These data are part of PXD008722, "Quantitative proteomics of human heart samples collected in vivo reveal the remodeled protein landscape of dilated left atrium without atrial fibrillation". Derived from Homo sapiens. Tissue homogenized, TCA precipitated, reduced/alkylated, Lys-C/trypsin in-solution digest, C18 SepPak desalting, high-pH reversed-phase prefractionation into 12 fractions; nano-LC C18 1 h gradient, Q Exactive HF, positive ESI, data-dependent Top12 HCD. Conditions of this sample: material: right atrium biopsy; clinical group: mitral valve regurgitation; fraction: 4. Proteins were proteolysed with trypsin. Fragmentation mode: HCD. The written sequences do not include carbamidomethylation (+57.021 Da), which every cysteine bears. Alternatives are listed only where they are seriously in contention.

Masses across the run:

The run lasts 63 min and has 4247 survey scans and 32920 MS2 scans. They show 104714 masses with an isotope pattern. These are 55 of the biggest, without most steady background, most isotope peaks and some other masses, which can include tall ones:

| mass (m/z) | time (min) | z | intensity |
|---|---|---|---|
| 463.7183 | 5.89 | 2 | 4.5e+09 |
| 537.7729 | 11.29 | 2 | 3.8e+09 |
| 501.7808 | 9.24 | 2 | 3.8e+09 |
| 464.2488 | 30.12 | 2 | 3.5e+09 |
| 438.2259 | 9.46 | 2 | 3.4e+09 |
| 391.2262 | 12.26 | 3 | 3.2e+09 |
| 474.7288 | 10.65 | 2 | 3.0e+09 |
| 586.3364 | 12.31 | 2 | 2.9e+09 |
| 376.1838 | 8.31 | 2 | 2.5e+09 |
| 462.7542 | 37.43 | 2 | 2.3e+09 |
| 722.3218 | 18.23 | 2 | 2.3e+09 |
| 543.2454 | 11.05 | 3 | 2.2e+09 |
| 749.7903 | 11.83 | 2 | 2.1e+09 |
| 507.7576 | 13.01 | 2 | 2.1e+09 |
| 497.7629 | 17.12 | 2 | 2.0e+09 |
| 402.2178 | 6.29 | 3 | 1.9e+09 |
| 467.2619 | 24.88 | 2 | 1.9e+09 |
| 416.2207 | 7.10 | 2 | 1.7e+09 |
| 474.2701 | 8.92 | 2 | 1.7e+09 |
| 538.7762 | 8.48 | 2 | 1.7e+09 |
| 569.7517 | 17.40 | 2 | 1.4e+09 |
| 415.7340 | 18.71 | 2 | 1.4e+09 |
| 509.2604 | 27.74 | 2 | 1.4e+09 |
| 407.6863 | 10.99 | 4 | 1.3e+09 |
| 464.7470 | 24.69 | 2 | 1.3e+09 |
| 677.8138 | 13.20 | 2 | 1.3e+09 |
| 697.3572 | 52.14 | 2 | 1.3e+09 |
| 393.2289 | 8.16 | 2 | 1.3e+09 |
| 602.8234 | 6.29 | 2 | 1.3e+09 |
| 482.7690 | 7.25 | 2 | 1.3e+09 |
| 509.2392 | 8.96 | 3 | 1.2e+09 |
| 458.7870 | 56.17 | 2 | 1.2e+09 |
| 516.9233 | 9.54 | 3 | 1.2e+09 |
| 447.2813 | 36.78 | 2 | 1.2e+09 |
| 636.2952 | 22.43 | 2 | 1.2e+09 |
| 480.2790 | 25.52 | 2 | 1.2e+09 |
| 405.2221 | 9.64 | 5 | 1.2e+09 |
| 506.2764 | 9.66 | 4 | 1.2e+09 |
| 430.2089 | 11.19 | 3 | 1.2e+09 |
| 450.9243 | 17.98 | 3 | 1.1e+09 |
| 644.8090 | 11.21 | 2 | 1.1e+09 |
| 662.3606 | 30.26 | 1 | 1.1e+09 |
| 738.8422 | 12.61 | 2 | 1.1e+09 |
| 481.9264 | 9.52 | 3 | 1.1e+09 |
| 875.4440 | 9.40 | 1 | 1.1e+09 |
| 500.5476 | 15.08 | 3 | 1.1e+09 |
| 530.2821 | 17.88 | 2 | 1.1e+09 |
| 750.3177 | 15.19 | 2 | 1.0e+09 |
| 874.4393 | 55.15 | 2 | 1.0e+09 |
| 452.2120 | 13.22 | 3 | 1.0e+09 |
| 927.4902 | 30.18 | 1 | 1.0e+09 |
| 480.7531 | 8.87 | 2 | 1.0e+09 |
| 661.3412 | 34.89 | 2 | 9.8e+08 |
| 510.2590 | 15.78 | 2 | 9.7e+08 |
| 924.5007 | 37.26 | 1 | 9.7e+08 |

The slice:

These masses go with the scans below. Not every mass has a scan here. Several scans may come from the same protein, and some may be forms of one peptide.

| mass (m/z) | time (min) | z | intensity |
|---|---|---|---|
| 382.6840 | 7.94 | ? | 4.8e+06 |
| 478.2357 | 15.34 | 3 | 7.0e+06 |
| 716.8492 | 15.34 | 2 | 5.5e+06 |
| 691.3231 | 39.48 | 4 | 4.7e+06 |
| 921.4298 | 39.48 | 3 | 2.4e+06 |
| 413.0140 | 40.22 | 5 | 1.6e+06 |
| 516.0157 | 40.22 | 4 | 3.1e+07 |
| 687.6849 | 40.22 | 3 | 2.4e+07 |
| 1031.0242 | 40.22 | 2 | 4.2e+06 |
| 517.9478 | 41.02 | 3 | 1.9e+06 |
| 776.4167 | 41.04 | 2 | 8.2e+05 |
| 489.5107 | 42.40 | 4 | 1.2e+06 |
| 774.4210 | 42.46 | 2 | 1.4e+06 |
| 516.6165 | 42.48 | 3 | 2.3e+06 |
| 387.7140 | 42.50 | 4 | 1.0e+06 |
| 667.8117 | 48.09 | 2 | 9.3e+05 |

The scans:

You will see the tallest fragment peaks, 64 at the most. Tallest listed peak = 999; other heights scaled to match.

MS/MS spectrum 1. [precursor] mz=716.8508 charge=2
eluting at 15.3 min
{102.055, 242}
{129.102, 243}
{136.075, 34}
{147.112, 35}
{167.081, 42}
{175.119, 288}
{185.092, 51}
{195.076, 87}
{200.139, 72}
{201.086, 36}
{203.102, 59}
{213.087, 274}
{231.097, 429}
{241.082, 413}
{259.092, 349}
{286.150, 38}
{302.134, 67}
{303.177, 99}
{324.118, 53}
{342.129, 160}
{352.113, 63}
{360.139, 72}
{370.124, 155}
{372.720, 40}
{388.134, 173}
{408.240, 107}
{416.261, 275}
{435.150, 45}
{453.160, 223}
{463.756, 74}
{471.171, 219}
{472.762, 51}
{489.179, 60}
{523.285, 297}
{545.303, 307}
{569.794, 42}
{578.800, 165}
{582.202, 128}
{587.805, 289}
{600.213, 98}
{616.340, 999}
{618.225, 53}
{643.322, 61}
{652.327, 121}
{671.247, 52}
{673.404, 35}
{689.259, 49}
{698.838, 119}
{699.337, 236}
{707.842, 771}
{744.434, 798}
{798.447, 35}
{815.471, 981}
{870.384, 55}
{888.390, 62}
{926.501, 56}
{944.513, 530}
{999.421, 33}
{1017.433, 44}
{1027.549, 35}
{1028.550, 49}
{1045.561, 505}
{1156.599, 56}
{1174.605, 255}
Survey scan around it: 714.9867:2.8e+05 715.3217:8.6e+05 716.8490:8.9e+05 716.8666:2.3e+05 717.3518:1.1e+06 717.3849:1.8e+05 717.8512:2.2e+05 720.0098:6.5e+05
Ranking:
1. EEETEAKAELQR (99%)
Fragment annotation: a(1) (102.06), y(1) (175.12), int. AK (200.14), int. EA (201.09), a(2) (231.10), b(2)-H2O (241.08), b(2) (259.09), y(2)-NH3 (286.15), int. TEA (302.13), y(2) (303.18), a(3) (360.14), b(3)-H2O (370.12), y(6)(2+) (372.72), b(3) (388.13), y(7)(2+) (408.24), y(3) (416.26), y(8)-H2O(2+) (463.76), b(4)-H2O (471.17), y(8)(2+) (472.76), b(4) (489.18), y(9)(2+) (523.29), y(4) (545.30), y(10)-H2O(2+) (578.80), y(10)(2+) (587.81), b(5)-H2O (600.21), y(5) (616.34), b(5) (618.23), y(11)-H2O(2+) (643.32), y(11)(2+) (652.33), b(6)-H2O (671.25), b(6) (689.26), parent-H2O(2+) (707.84), y(6) (744.43), y(7)-NH3 (798.45), y(7) (815.47), b(8)-H2O (870.38), b(8) (888.39), y(8)-H2O (926.50), y(8) (944.51), b(9)-H2O (999.42), b(9) (1017.43), y(9)-H2O (1027.55), y(9) (1045.56), y(10)-H2O (1156.60), y(10) (1174.61)

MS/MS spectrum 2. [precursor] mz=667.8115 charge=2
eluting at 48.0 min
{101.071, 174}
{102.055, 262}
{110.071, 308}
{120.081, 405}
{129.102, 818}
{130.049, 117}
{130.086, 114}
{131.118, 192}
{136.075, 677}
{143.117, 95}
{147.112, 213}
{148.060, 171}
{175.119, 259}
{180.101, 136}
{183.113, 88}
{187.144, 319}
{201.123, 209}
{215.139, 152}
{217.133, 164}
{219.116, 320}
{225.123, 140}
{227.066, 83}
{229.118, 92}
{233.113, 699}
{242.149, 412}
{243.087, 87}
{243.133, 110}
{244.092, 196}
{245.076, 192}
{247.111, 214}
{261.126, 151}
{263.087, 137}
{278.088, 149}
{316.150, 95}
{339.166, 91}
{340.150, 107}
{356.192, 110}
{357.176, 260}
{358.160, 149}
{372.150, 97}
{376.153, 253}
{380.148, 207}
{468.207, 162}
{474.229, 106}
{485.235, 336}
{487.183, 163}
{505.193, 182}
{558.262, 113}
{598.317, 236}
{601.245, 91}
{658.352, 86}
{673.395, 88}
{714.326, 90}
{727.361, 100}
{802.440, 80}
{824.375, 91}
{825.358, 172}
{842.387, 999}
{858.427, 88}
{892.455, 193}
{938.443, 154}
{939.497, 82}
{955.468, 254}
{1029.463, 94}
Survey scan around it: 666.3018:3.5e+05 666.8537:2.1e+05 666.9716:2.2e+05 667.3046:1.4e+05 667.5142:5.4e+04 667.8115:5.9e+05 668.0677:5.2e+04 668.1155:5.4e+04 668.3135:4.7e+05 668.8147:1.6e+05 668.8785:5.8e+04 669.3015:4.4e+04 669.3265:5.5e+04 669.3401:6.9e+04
Ranking:
1. LQNEIEDLM[+15.9949]VD (99%)
Fragment annotation: immonium Q (101.07), immonium E (102.06), b(2)-NH3 (225.12), y(2) (233.11), b(2) (242.15), y(3)-CH4SO (316.15), b(3)-NH3 (339.17), int. IED-H2O (340.15), b(3) (356.19), int. NEI (357.18), int. IED (358.16), int. QNE (372.15), int. DLM[+15.9949] (376.15), y(3) (380.15), b(4)-NH3 (468.21), b(4) (485.24), int. EDLM[+15.9949] (505.19), b(5) (598.32), b(6) (727.36), b(7)-H2O (824.38), b(7)-NH3 (825.36), b(7) (842.39), b(8)-NH3 (938.44), b(8) (955.47)

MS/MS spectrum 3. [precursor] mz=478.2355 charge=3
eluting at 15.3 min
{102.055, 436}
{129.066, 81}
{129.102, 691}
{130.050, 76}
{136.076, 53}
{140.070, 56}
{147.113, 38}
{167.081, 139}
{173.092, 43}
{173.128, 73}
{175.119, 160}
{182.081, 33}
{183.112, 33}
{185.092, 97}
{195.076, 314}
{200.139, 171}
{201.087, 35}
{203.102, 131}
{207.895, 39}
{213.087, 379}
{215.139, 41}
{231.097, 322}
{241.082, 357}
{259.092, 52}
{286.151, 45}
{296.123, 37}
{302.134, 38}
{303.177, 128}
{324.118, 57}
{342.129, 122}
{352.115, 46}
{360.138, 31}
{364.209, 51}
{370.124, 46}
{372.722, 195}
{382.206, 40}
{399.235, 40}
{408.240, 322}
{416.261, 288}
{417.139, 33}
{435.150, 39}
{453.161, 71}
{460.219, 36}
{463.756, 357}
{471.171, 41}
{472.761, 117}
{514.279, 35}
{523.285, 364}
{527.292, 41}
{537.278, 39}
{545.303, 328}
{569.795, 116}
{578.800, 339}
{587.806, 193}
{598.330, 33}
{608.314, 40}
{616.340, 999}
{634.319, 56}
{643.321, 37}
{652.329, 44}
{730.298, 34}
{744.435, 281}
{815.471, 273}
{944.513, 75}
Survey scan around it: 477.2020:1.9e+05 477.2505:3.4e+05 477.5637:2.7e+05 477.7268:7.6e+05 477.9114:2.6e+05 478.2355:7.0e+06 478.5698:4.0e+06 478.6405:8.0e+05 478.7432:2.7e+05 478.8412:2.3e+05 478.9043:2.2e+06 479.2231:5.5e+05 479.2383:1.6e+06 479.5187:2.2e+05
Same neutral mass as scan 1, at another charge and at about the same time. Shared peaks include scan 1's y(6)(2+), y(7), y(7)(2+), y(8), y(8)(2+), y(9)(2+), y(10)(2+) and y(11)(2+).
Ranking:
1. EEETEAKAELQR (99%)
Fragment annotation: a(1) (102.06), int. EA-CO (173.09), y(1) (175.12), int. AK (200.14), int. EA (201.09), a(2) (231.10), b(2)-H2O (241.08), b(2) (259.09), y(2)-NH3 (286.15), int. TEA (302.13), y(2) (303.18), a(3) (360.14), y(6)-NH3(2+) (364.21), b(3)-H2O (370.12), y(6)(2+) (372.72), y(3)-NH3 (399.24), y(7)(2+) (408.24), y(3) (416.26), y(8)-H2O(2+) (463.76), b(4)-H2O (471.17), y(8)(2+) (472.76), y(9)-H2O(2+) (514.28), y(9)(2+) (523.29), y(4)-H2O (527.29), y(4) (545.30), y(10)-H2O(2+) (578.80), y(10)(2+) (587.81), y(5)-H2O (598.33), y(5) (616.34), y(11)-H2O(2+) (643.32), y(11)(2+) (652.33), y(6) (744.44), y(7) (815.47), y(8) (944.51)

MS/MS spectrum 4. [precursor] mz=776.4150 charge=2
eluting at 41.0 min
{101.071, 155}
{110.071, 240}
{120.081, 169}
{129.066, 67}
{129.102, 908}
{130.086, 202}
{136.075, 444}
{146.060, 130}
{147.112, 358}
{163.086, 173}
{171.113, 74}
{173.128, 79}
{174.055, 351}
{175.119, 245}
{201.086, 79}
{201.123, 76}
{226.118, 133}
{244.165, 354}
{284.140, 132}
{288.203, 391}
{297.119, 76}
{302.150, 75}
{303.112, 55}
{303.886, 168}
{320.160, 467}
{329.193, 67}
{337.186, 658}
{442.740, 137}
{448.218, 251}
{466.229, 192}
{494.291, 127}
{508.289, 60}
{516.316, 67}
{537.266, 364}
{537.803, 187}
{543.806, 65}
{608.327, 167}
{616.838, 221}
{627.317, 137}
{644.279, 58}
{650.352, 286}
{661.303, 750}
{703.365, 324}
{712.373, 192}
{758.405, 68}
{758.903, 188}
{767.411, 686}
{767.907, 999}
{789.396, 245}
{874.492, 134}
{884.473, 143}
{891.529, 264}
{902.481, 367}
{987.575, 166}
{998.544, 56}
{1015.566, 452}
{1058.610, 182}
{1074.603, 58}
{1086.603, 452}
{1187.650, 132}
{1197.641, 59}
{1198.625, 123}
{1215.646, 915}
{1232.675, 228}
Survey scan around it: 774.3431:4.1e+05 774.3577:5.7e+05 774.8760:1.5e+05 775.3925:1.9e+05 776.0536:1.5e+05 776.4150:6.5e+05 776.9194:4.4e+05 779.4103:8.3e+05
Ranking:
1. QRNFDKILAEW[+3.9949]K (90%)
Fragment annotation: a(1) (101.07), immonium F (120.08), y(1)-H2O (129.10), y(1)-NH3 (130.09), y(1) (147.11), int. AE (201.09), y(2)-NH3 (320.16), y(2) (337.19), b(7)-H2O(2+) (442.74), y(3)-H2O (448.22), y(3) (466.23), b(8)(2+) (508.29), y(4) (537.27), b(9)(2+) (543.81), b(10)(2+) (608.33), b(5)-NH3 (644.28), y(5) (650.35), b(5) (661.30), b(11)(2+) (703.37), parent-H2O(2+) (767.41), parent-NH3(2+) (767.91), b(6) (789.40), a(7) (874.49), b(7)-H2O (884.47), y(7) (891.53), b(7) (902.48), a(8) (987.58), b(8)-NH3 (998.54), b(8) (1015.57), a(9) (1058.61), b(9) (1086.60), a(10) (1187.65), b(10)-H2O (1197.64), b(10)-NH3 (1198.63), b(10) (1215.65)

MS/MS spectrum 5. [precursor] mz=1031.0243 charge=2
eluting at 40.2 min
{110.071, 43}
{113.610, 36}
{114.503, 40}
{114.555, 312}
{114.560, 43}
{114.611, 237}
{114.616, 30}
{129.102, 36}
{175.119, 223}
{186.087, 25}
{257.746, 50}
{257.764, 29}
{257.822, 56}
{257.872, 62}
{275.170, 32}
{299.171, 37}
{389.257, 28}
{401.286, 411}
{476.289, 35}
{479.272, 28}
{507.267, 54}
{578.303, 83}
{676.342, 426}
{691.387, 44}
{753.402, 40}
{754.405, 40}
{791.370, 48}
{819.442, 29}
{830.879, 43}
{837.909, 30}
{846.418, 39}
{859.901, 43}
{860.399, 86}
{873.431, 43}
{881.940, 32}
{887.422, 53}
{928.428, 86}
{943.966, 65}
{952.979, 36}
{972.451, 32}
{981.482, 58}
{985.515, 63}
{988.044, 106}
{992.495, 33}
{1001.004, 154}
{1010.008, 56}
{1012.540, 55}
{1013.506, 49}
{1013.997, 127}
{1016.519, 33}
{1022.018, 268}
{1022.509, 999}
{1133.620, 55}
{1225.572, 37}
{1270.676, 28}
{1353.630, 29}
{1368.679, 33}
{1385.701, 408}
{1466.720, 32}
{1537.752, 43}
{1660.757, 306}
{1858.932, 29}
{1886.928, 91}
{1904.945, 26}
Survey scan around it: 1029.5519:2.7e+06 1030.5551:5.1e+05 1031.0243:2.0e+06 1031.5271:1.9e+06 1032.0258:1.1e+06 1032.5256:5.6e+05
Ranking:
1. NALAHALQSARHDCDLLR (99%)
Fragment annotation: immonium H (110.07), y(1) (175.12), b(2) (186.09), b(3) (299.17), y(3) (401.29), a(5) (479.27), b(5) (507.27), b(6) (578.30), y(5) (676.34), b(7) (691.39), y(6) (791.37), b(8) (819.44), b(15)(2+) (830.88), y(14)-NH3(2+) (837.91), y(14)(2+) (846.42), y(15)-NH3(2+) (873.43), y(15)(2+) (881.94), b(16)(2+) (887.42), y(7) (928.43), b(17)(2+) (943.97), parent-H2O(2+) (1022.02), parent-NH3(2+) (1022.51), b(11) (1133.62), y(10)-NH3 (1225.57), b(12) (1270.68), y(11)-NH3 (1353.63), b(13)-NH3 (1368.68), b(13) (1385.70), y(12)-NH3 (1466.72), y(13)-NH3 (1537.75), b(15) (1660.76), y(16)-NH3 (1858.93), b(17) (1886.93)

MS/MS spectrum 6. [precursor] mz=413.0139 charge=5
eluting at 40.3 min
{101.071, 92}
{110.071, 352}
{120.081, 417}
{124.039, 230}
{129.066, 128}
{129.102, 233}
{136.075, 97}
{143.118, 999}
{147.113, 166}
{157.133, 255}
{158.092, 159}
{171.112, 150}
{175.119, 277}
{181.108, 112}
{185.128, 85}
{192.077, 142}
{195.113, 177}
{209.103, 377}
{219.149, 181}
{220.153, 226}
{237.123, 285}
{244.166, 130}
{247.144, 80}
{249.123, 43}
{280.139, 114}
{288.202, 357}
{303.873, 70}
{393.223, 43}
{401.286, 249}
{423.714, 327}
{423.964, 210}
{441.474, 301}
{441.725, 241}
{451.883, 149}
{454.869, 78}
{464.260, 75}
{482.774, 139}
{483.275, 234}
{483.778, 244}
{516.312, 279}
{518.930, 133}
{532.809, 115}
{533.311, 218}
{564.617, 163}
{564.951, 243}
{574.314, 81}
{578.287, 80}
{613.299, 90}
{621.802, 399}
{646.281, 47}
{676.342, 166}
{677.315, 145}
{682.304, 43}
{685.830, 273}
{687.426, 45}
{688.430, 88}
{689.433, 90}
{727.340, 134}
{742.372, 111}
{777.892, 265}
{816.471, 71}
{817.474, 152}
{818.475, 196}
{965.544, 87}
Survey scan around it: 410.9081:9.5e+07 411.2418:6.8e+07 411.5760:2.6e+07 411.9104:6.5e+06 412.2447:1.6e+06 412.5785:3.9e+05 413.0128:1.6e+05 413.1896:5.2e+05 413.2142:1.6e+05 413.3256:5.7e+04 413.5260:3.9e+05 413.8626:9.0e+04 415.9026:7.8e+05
The same neutral mass as scan 5, in a different charge state and at about the same time. The peaks in common include scan 5's y(1), y(3) and y(5).
Ranking:
1. NALAHALQSARHDCDLLR (99%)
Fragment annotation: immonium Q (101.07), immonium H (110.07), a(2) (158.09), y(1) (175.12), int. AHA (280.14), y(2) (288.20), int. ALAH (393.22), y(3) (401.29), y(4) (516.31), y(13)(3+) (518.93), y(14)(3+) (564.62), y(14)(3+) isotope (564.95), y(9)(2+) (578.29), y(10)(2+) (621.80), y(5) (676.34), y(11)-NH3(2+) (677.32), y(11)(2+) (685.83), y(12)(2+) (742.37), y(13)(2+) (777.89)

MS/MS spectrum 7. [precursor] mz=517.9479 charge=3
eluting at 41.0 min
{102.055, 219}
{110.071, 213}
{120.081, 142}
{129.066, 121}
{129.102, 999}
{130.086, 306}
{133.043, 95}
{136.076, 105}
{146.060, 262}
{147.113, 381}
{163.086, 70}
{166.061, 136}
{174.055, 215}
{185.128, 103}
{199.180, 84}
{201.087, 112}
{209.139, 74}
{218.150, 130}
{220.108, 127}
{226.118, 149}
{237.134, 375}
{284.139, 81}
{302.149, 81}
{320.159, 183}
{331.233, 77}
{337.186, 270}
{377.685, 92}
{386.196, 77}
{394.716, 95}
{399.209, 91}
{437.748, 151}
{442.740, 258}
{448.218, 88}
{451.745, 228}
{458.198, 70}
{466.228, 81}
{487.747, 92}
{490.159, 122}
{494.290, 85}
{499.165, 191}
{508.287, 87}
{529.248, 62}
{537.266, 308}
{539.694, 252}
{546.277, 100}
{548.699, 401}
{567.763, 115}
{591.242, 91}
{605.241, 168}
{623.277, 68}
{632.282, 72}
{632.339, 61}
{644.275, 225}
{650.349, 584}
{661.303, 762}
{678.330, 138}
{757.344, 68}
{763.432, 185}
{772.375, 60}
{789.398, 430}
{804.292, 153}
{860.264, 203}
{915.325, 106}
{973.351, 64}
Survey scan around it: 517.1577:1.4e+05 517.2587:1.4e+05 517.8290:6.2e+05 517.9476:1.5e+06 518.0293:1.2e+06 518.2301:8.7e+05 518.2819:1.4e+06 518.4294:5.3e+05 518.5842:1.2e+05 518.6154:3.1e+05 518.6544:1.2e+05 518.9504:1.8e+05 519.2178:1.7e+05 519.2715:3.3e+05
The same neutral mass as scan 4, in a different charge state and at about the same time. Shared peaks include scan 4's b(5), b(6), b(8)(2+), y(1), y(2), y(3), y(4) and y(5).
Ranking:
1. QRNFDKILAEW[+3.9949]K (90%)
Fragment annotation: immonium E (102.06), immonium F (120.08), y(1)-H2O (129.10), y(1)-NH3 (130.09), y(1) (147.11), int. LA (185.13), int. AE (201.09), y(2)-NH3 (320.16), y(2) (337.19), b(6)-H2O(2+) (386.20), b(3) (399.21), b(7)-H2O(2+) (442.74), y(3)-H2O (448.22), b(7)(2+) (451.75), y(3) (466.23), b(8)(2+) (508.29), b(4)-NH3 (529.25), y(4) (537.27), b(4) (546.28), y(5)-H2O (632.34), b(5)-NH3 (644.28), y(5) (650.35), b(5) (661.30), y(6) (763.43), b(6)-NH3 (772.38), b(6) (789.40)

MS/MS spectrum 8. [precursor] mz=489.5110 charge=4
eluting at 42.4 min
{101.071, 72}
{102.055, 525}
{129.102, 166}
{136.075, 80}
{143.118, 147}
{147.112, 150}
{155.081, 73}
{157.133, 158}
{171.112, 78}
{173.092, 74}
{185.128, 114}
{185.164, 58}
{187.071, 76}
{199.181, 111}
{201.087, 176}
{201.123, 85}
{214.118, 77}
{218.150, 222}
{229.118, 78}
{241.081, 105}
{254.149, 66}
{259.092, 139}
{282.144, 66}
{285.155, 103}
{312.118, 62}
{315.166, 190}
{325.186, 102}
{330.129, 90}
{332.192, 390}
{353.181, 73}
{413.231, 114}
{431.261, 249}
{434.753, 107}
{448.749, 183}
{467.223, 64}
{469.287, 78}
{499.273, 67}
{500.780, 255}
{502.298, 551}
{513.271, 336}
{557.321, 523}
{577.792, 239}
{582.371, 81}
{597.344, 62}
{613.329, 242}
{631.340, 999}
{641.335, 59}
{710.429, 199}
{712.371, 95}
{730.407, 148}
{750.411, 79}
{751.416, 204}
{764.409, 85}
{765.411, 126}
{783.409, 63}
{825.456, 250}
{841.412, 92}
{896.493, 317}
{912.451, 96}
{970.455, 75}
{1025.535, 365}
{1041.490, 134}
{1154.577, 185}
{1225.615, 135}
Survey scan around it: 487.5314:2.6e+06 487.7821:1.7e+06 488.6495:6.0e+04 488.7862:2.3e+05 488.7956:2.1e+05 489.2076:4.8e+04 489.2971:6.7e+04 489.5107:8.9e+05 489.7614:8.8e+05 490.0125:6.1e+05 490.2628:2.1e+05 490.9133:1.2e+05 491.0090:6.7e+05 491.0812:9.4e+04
Ranking:
1. LAQRLQDAEEAVEAVNAK (99%)
Fragment annotation: immonium Q (101.07), immonium E (102.06), y(1)-H2O (129.10), int. AV-CO (143.12), y(1) (147.11), a(2) (157.13), int. AV (171.11), int. AE-CO (173.09), b(2) (185.13), int. DA (187.07), int. AE (201.09), y(2)-NH3 (201.12), int. VN (214.12), y(2) (218.15), int. VE (229.12), int. EE-H2O (241.08), int. EE (259.09), int. AVN (285.16), int. AEE-H2O (312.12), y(3)-NH3 (315.17), int. AEE (330.13), y(3) (332.19), b(7)(2+) (413.23), y(4) (431.26), b(8)(2+) (448.75), b(4) (469.29), y(5) (502.30), b(9)(2+) (513.27), b(10)(2+) (577.79), b(5) (582.37), y(6)-H2O (613.33), y(6) (631.34), b(6) (710.43), y(7) (730.41), b(7) (825.46), b(8) (896.49), b(9) (1025.54), b(10) (1154.58), b(11) (1225.62)

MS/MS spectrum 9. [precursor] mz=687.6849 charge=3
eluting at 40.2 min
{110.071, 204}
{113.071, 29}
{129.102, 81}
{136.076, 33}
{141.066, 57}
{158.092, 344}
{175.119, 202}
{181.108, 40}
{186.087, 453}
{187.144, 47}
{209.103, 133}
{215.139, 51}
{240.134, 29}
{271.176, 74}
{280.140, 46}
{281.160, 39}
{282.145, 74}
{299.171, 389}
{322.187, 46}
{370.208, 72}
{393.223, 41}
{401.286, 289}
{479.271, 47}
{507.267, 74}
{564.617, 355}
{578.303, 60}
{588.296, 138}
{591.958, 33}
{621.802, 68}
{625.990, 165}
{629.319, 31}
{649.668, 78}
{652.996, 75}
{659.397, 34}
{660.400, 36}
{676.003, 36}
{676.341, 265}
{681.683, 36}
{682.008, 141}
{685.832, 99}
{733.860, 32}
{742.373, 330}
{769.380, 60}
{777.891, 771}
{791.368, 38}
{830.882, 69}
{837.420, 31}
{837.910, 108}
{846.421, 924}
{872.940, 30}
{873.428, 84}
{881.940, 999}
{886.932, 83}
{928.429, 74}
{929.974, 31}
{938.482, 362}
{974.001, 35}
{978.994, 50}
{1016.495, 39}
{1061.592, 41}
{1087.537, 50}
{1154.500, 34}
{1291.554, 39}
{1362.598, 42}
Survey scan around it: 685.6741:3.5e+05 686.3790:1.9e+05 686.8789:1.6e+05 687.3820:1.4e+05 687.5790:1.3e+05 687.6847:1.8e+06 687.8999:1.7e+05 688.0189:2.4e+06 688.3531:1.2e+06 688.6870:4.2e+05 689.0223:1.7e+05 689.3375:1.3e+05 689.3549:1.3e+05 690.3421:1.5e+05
The same neutral mass as scan 6, in a different charge state and at about the same time. The peaks in common include scan 6's y(1), y(3), y(5), y(10)(2+), y(11)(2+), y(12)(2+) and y(13)(2+).
Ranking:
1. NALAHALQSARHDCDLLR (99%)
Fragment annotation: immonium H (110.07), a(2) (158.09), y(1) (175.12), int. AH-CO (181.11), b(2) (186.09), int. AH (209.10), a(3) (271.18), int. AHA (280.14), b(3)-H2O (281.16), b(3)-NH3 (282.15), b(3) (299.17), int. LAH (322.19), b(4) (370.21), int. ALAH (393.22), y(3) (401.29), a(5) (479.27), b(5) (507.27), b(6) (578.30), y(15)(3+) (588.30), y(10)(2+) (621.80), y(16)(3+) (625.99), y(17)(3+) (649.67), y(5) (676.34), parent-H2O(3+) (681.68), parent-NH3(3+) (682.01), y(11)(2+) (685.83), y(12)-NH3(2+) (733.86), y(12)(2+) (742.37), y(13)-NH3(2+) (769.38), y(13)(2+) (777.89), y(6) (791.37), b(15)(2+) (830.88), y(14)-H2O(2+) (837.42), y(14)-NH3(2+) (837.91), y(14)(2+) (846.42), y(15)-H2O(2+) (872.94), y(15)-NH3(2+) (873.43), y(15)(2+) (881.94), y(7) (928.43), y(16)-NH3(2+) (929.97), y(16)(2+) (938.48), y(17)(2+) (974.00)

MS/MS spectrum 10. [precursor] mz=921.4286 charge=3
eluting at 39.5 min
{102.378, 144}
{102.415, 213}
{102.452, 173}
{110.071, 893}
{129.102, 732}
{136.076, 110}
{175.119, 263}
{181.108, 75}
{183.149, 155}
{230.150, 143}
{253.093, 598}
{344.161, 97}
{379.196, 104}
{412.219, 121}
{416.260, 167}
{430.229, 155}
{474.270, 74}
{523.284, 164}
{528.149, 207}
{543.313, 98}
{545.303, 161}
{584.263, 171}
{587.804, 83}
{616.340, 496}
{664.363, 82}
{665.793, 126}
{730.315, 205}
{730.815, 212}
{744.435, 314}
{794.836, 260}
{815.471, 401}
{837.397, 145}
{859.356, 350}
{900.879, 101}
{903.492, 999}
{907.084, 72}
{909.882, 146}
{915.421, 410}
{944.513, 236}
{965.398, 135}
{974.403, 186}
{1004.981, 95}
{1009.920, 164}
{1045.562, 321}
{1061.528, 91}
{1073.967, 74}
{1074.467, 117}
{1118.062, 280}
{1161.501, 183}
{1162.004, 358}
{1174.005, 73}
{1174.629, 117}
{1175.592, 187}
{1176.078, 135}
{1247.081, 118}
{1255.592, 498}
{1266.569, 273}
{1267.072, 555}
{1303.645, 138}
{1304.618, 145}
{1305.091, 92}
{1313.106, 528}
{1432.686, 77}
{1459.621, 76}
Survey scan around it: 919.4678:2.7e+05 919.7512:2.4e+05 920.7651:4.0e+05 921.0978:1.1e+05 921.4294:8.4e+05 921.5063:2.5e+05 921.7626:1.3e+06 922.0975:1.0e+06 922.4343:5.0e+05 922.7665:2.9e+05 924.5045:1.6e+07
Against scan 1, the neutral mass is about 1329.58 Da heavier. The peaks in common include scan 1's y(4), y(5), y(6), y(7), y(8), y(9), y(9)(2+) and y(10)(2+).
Ranking:
1. HDCDLLREQYEEETEAKAELQR (99%)
Fragment annotation: immonium H (110.07), immonium Y (136.08), y(1) (175.12), b(2) (253.09), y(3) (416.26), int. TEAK (430.23), y(9)(2+) (523.28), b(4) (528.15), y(4) (545.30), b(9)(2+) (584.26), y(10)(2+) (587.80), y(5) (616.34), b(10)(2+) (665.79), b(11)(2+) (730.32), b(11)(2+) isotope (730.82), y(6) (744.44), b(12)(2+) (794.84), y(7) (815.47), y(20)(3+) (837.40), b(13)(2+) (859.36), b(14)-H2O(2+) (900.88), b(14)(2+) (909.88), parent-H2O(3+) (915.42), y(8) (944.51), b(15)-H2O(2+) (965.40), b(15)(2+) (974.40), y(16)(2+) (1004.98), b(16)(2+) (1009.92), y(9) (1045.56), y(17)(2+) (1061.53), b(17)(2+) (1073.97), b(17)(2+) isotope (1074.47), y(18)(2+) (1118.06), b(19)(2+) (1174.01), y(20)-NH3(2+) (1247.08), y(20)(2+) (1255.59), y(11) (1303.65), y(21)(2+) (1313.11), y(12) (1432.69), b(11) (1459.62)

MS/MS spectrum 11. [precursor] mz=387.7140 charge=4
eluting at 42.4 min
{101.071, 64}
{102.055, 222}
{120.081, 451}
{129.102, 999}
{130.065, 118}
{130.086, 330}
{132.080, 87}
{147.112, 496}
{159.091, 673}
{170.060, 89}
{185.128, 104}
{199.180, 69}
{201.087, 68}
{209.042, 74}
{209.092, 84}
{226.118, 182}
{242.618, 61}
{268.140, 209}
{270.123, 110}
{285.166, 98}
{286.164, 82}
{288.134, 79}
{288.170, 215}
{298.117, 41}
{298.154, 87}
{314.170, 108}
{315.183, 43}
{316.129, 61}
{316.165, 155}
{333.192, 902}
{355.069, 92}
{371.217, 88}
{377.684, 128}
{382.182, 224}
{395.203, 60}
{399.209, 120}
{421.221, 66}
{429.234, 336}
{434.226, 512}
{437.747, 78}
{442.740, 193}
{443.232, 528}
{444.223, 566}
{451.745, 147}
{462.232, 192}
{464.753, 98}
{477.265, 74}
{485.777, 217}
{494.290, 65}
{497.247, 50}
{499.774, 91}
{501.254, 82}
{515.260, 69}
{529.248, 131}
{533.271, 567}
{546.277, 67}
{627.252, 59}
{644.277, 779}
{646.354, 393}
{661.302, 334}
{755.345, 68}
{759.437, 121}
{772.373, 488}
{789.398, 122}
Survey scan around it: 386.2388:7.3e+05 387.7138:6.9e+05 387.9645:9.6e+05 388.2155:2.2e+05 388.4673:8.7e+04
Compared with scan 4, this peptide measures about 3.99 Da lighter. Shared peaks include that scan's b(5), b(6) and y(1). Shifted by that mass: scan 4's y(2) to 333.19, y(3) to 462.23, y(4) to 533.27, y(5) to 646.35.
Ranking:
1. QRNFDKILAEWK (99%)
Fragment annotation: a(1) (101.07), immonium E (102.06), immonium F (120.08), y(1)-H2O (129.10), y(1)-NH3 (130.09), y(1) (147.11), immonium W (159.09), int. LA (185.13), int. AE (201.09), b(2)-NH3 (268.14), b(2) (285.17), int. EW-CO (288.13), int. EW-H2O (298.12), int. LAE (314.17), y(2)-H2O (315.18), int. EW (316.13), y(2)-NH3 (316.17), y(2) (333.19), a(3) (371.22), b(3)-NH3 (382.18), b(6)(2+) (395.20), b(3) (399.21), b(7)-H2O(2+) (442.74), b(7)-NH3(2+) (443.23), y(3)-H2O (444.22), b(7)(2+) (451.75), y(3) (462.23), b(8)-NH3(2+) (499.77), y(4)-H2O (515.26), b(4)-NH3 (529.25), y(4) (533.27), b(4) (546.28), b(5)-NH3 (644.28), y(5) (646.35), b(5) (661.30), y(6) (759.44), b(6)-NH3 (772.37), b(6) (789.40)

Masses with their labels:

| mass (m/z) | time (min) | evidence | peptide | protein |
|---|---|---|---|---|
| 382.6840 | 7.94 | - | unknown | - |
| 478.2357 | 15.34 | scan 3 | EEETEAKAELQR | MYH6 (or a close relative) |
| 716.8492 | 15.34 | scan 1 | EEETEAKAELQR | MYH6 (or a close relative) |
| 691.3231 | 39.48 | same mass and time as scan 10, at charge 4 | HDCDLLREQYEEETEAKAELQR | MYH6 (or a close relative) |
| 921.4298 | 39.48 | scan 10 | HDCDLLREQYEEETEAKAELQR | MYH6 (or a close relative) |
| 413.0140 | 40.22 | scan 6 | NALAHALQSARHDCDLLR | MYH6 (or a close relative) |
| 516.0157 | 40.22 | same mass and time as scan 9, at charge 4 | NALAHALQSARHDCDLLR | MYH6 (or a close relative) |
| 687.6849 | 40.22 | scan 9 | NALAHALQSARHDCDLLR | MYH6 (or a close relative) |
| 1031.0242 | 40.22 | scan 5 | NALAHALQSARHDCDLLR | MYH6 (or a close relative) |
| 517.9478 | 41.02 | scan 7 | QRNFDKILAEW[+3.9949]K | MYH6 (or a close relative) |
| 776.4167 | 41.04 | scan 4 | QRNFDKILAEW[+3.9949]K | MYH6 (or a close relative) |
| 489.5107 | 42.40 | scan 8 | LAQRLQDAEEAVEAVNAK | MYH6 |
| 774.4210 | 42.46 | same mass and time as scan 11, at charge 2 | QRNFDKILAEWK | MYH6 (or a close relative) |
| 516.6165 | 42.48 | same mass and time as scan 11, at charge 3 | QRNFDKILAEWK | MYH6 (or a close relative) |
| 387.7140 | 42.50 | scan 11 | QRNFDKILAEWK | MYH6 (or a close relative) |
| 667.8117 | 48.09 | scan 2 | LQNEIEDLM[+15.9949]VD | MYH6 (or a close relative) |

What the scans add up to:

- Scans 1, 2, 3, 4, 5, 6, 7, 8, 9, 10 and 11: 6 peptides of Myosin-6 (MYH6, P13533). These scans cover residues 1329-1361, 1395-1412, 1423-1433 and 1448-1459 of its 1939 residues. 5 of the peptides could also come from a close relative.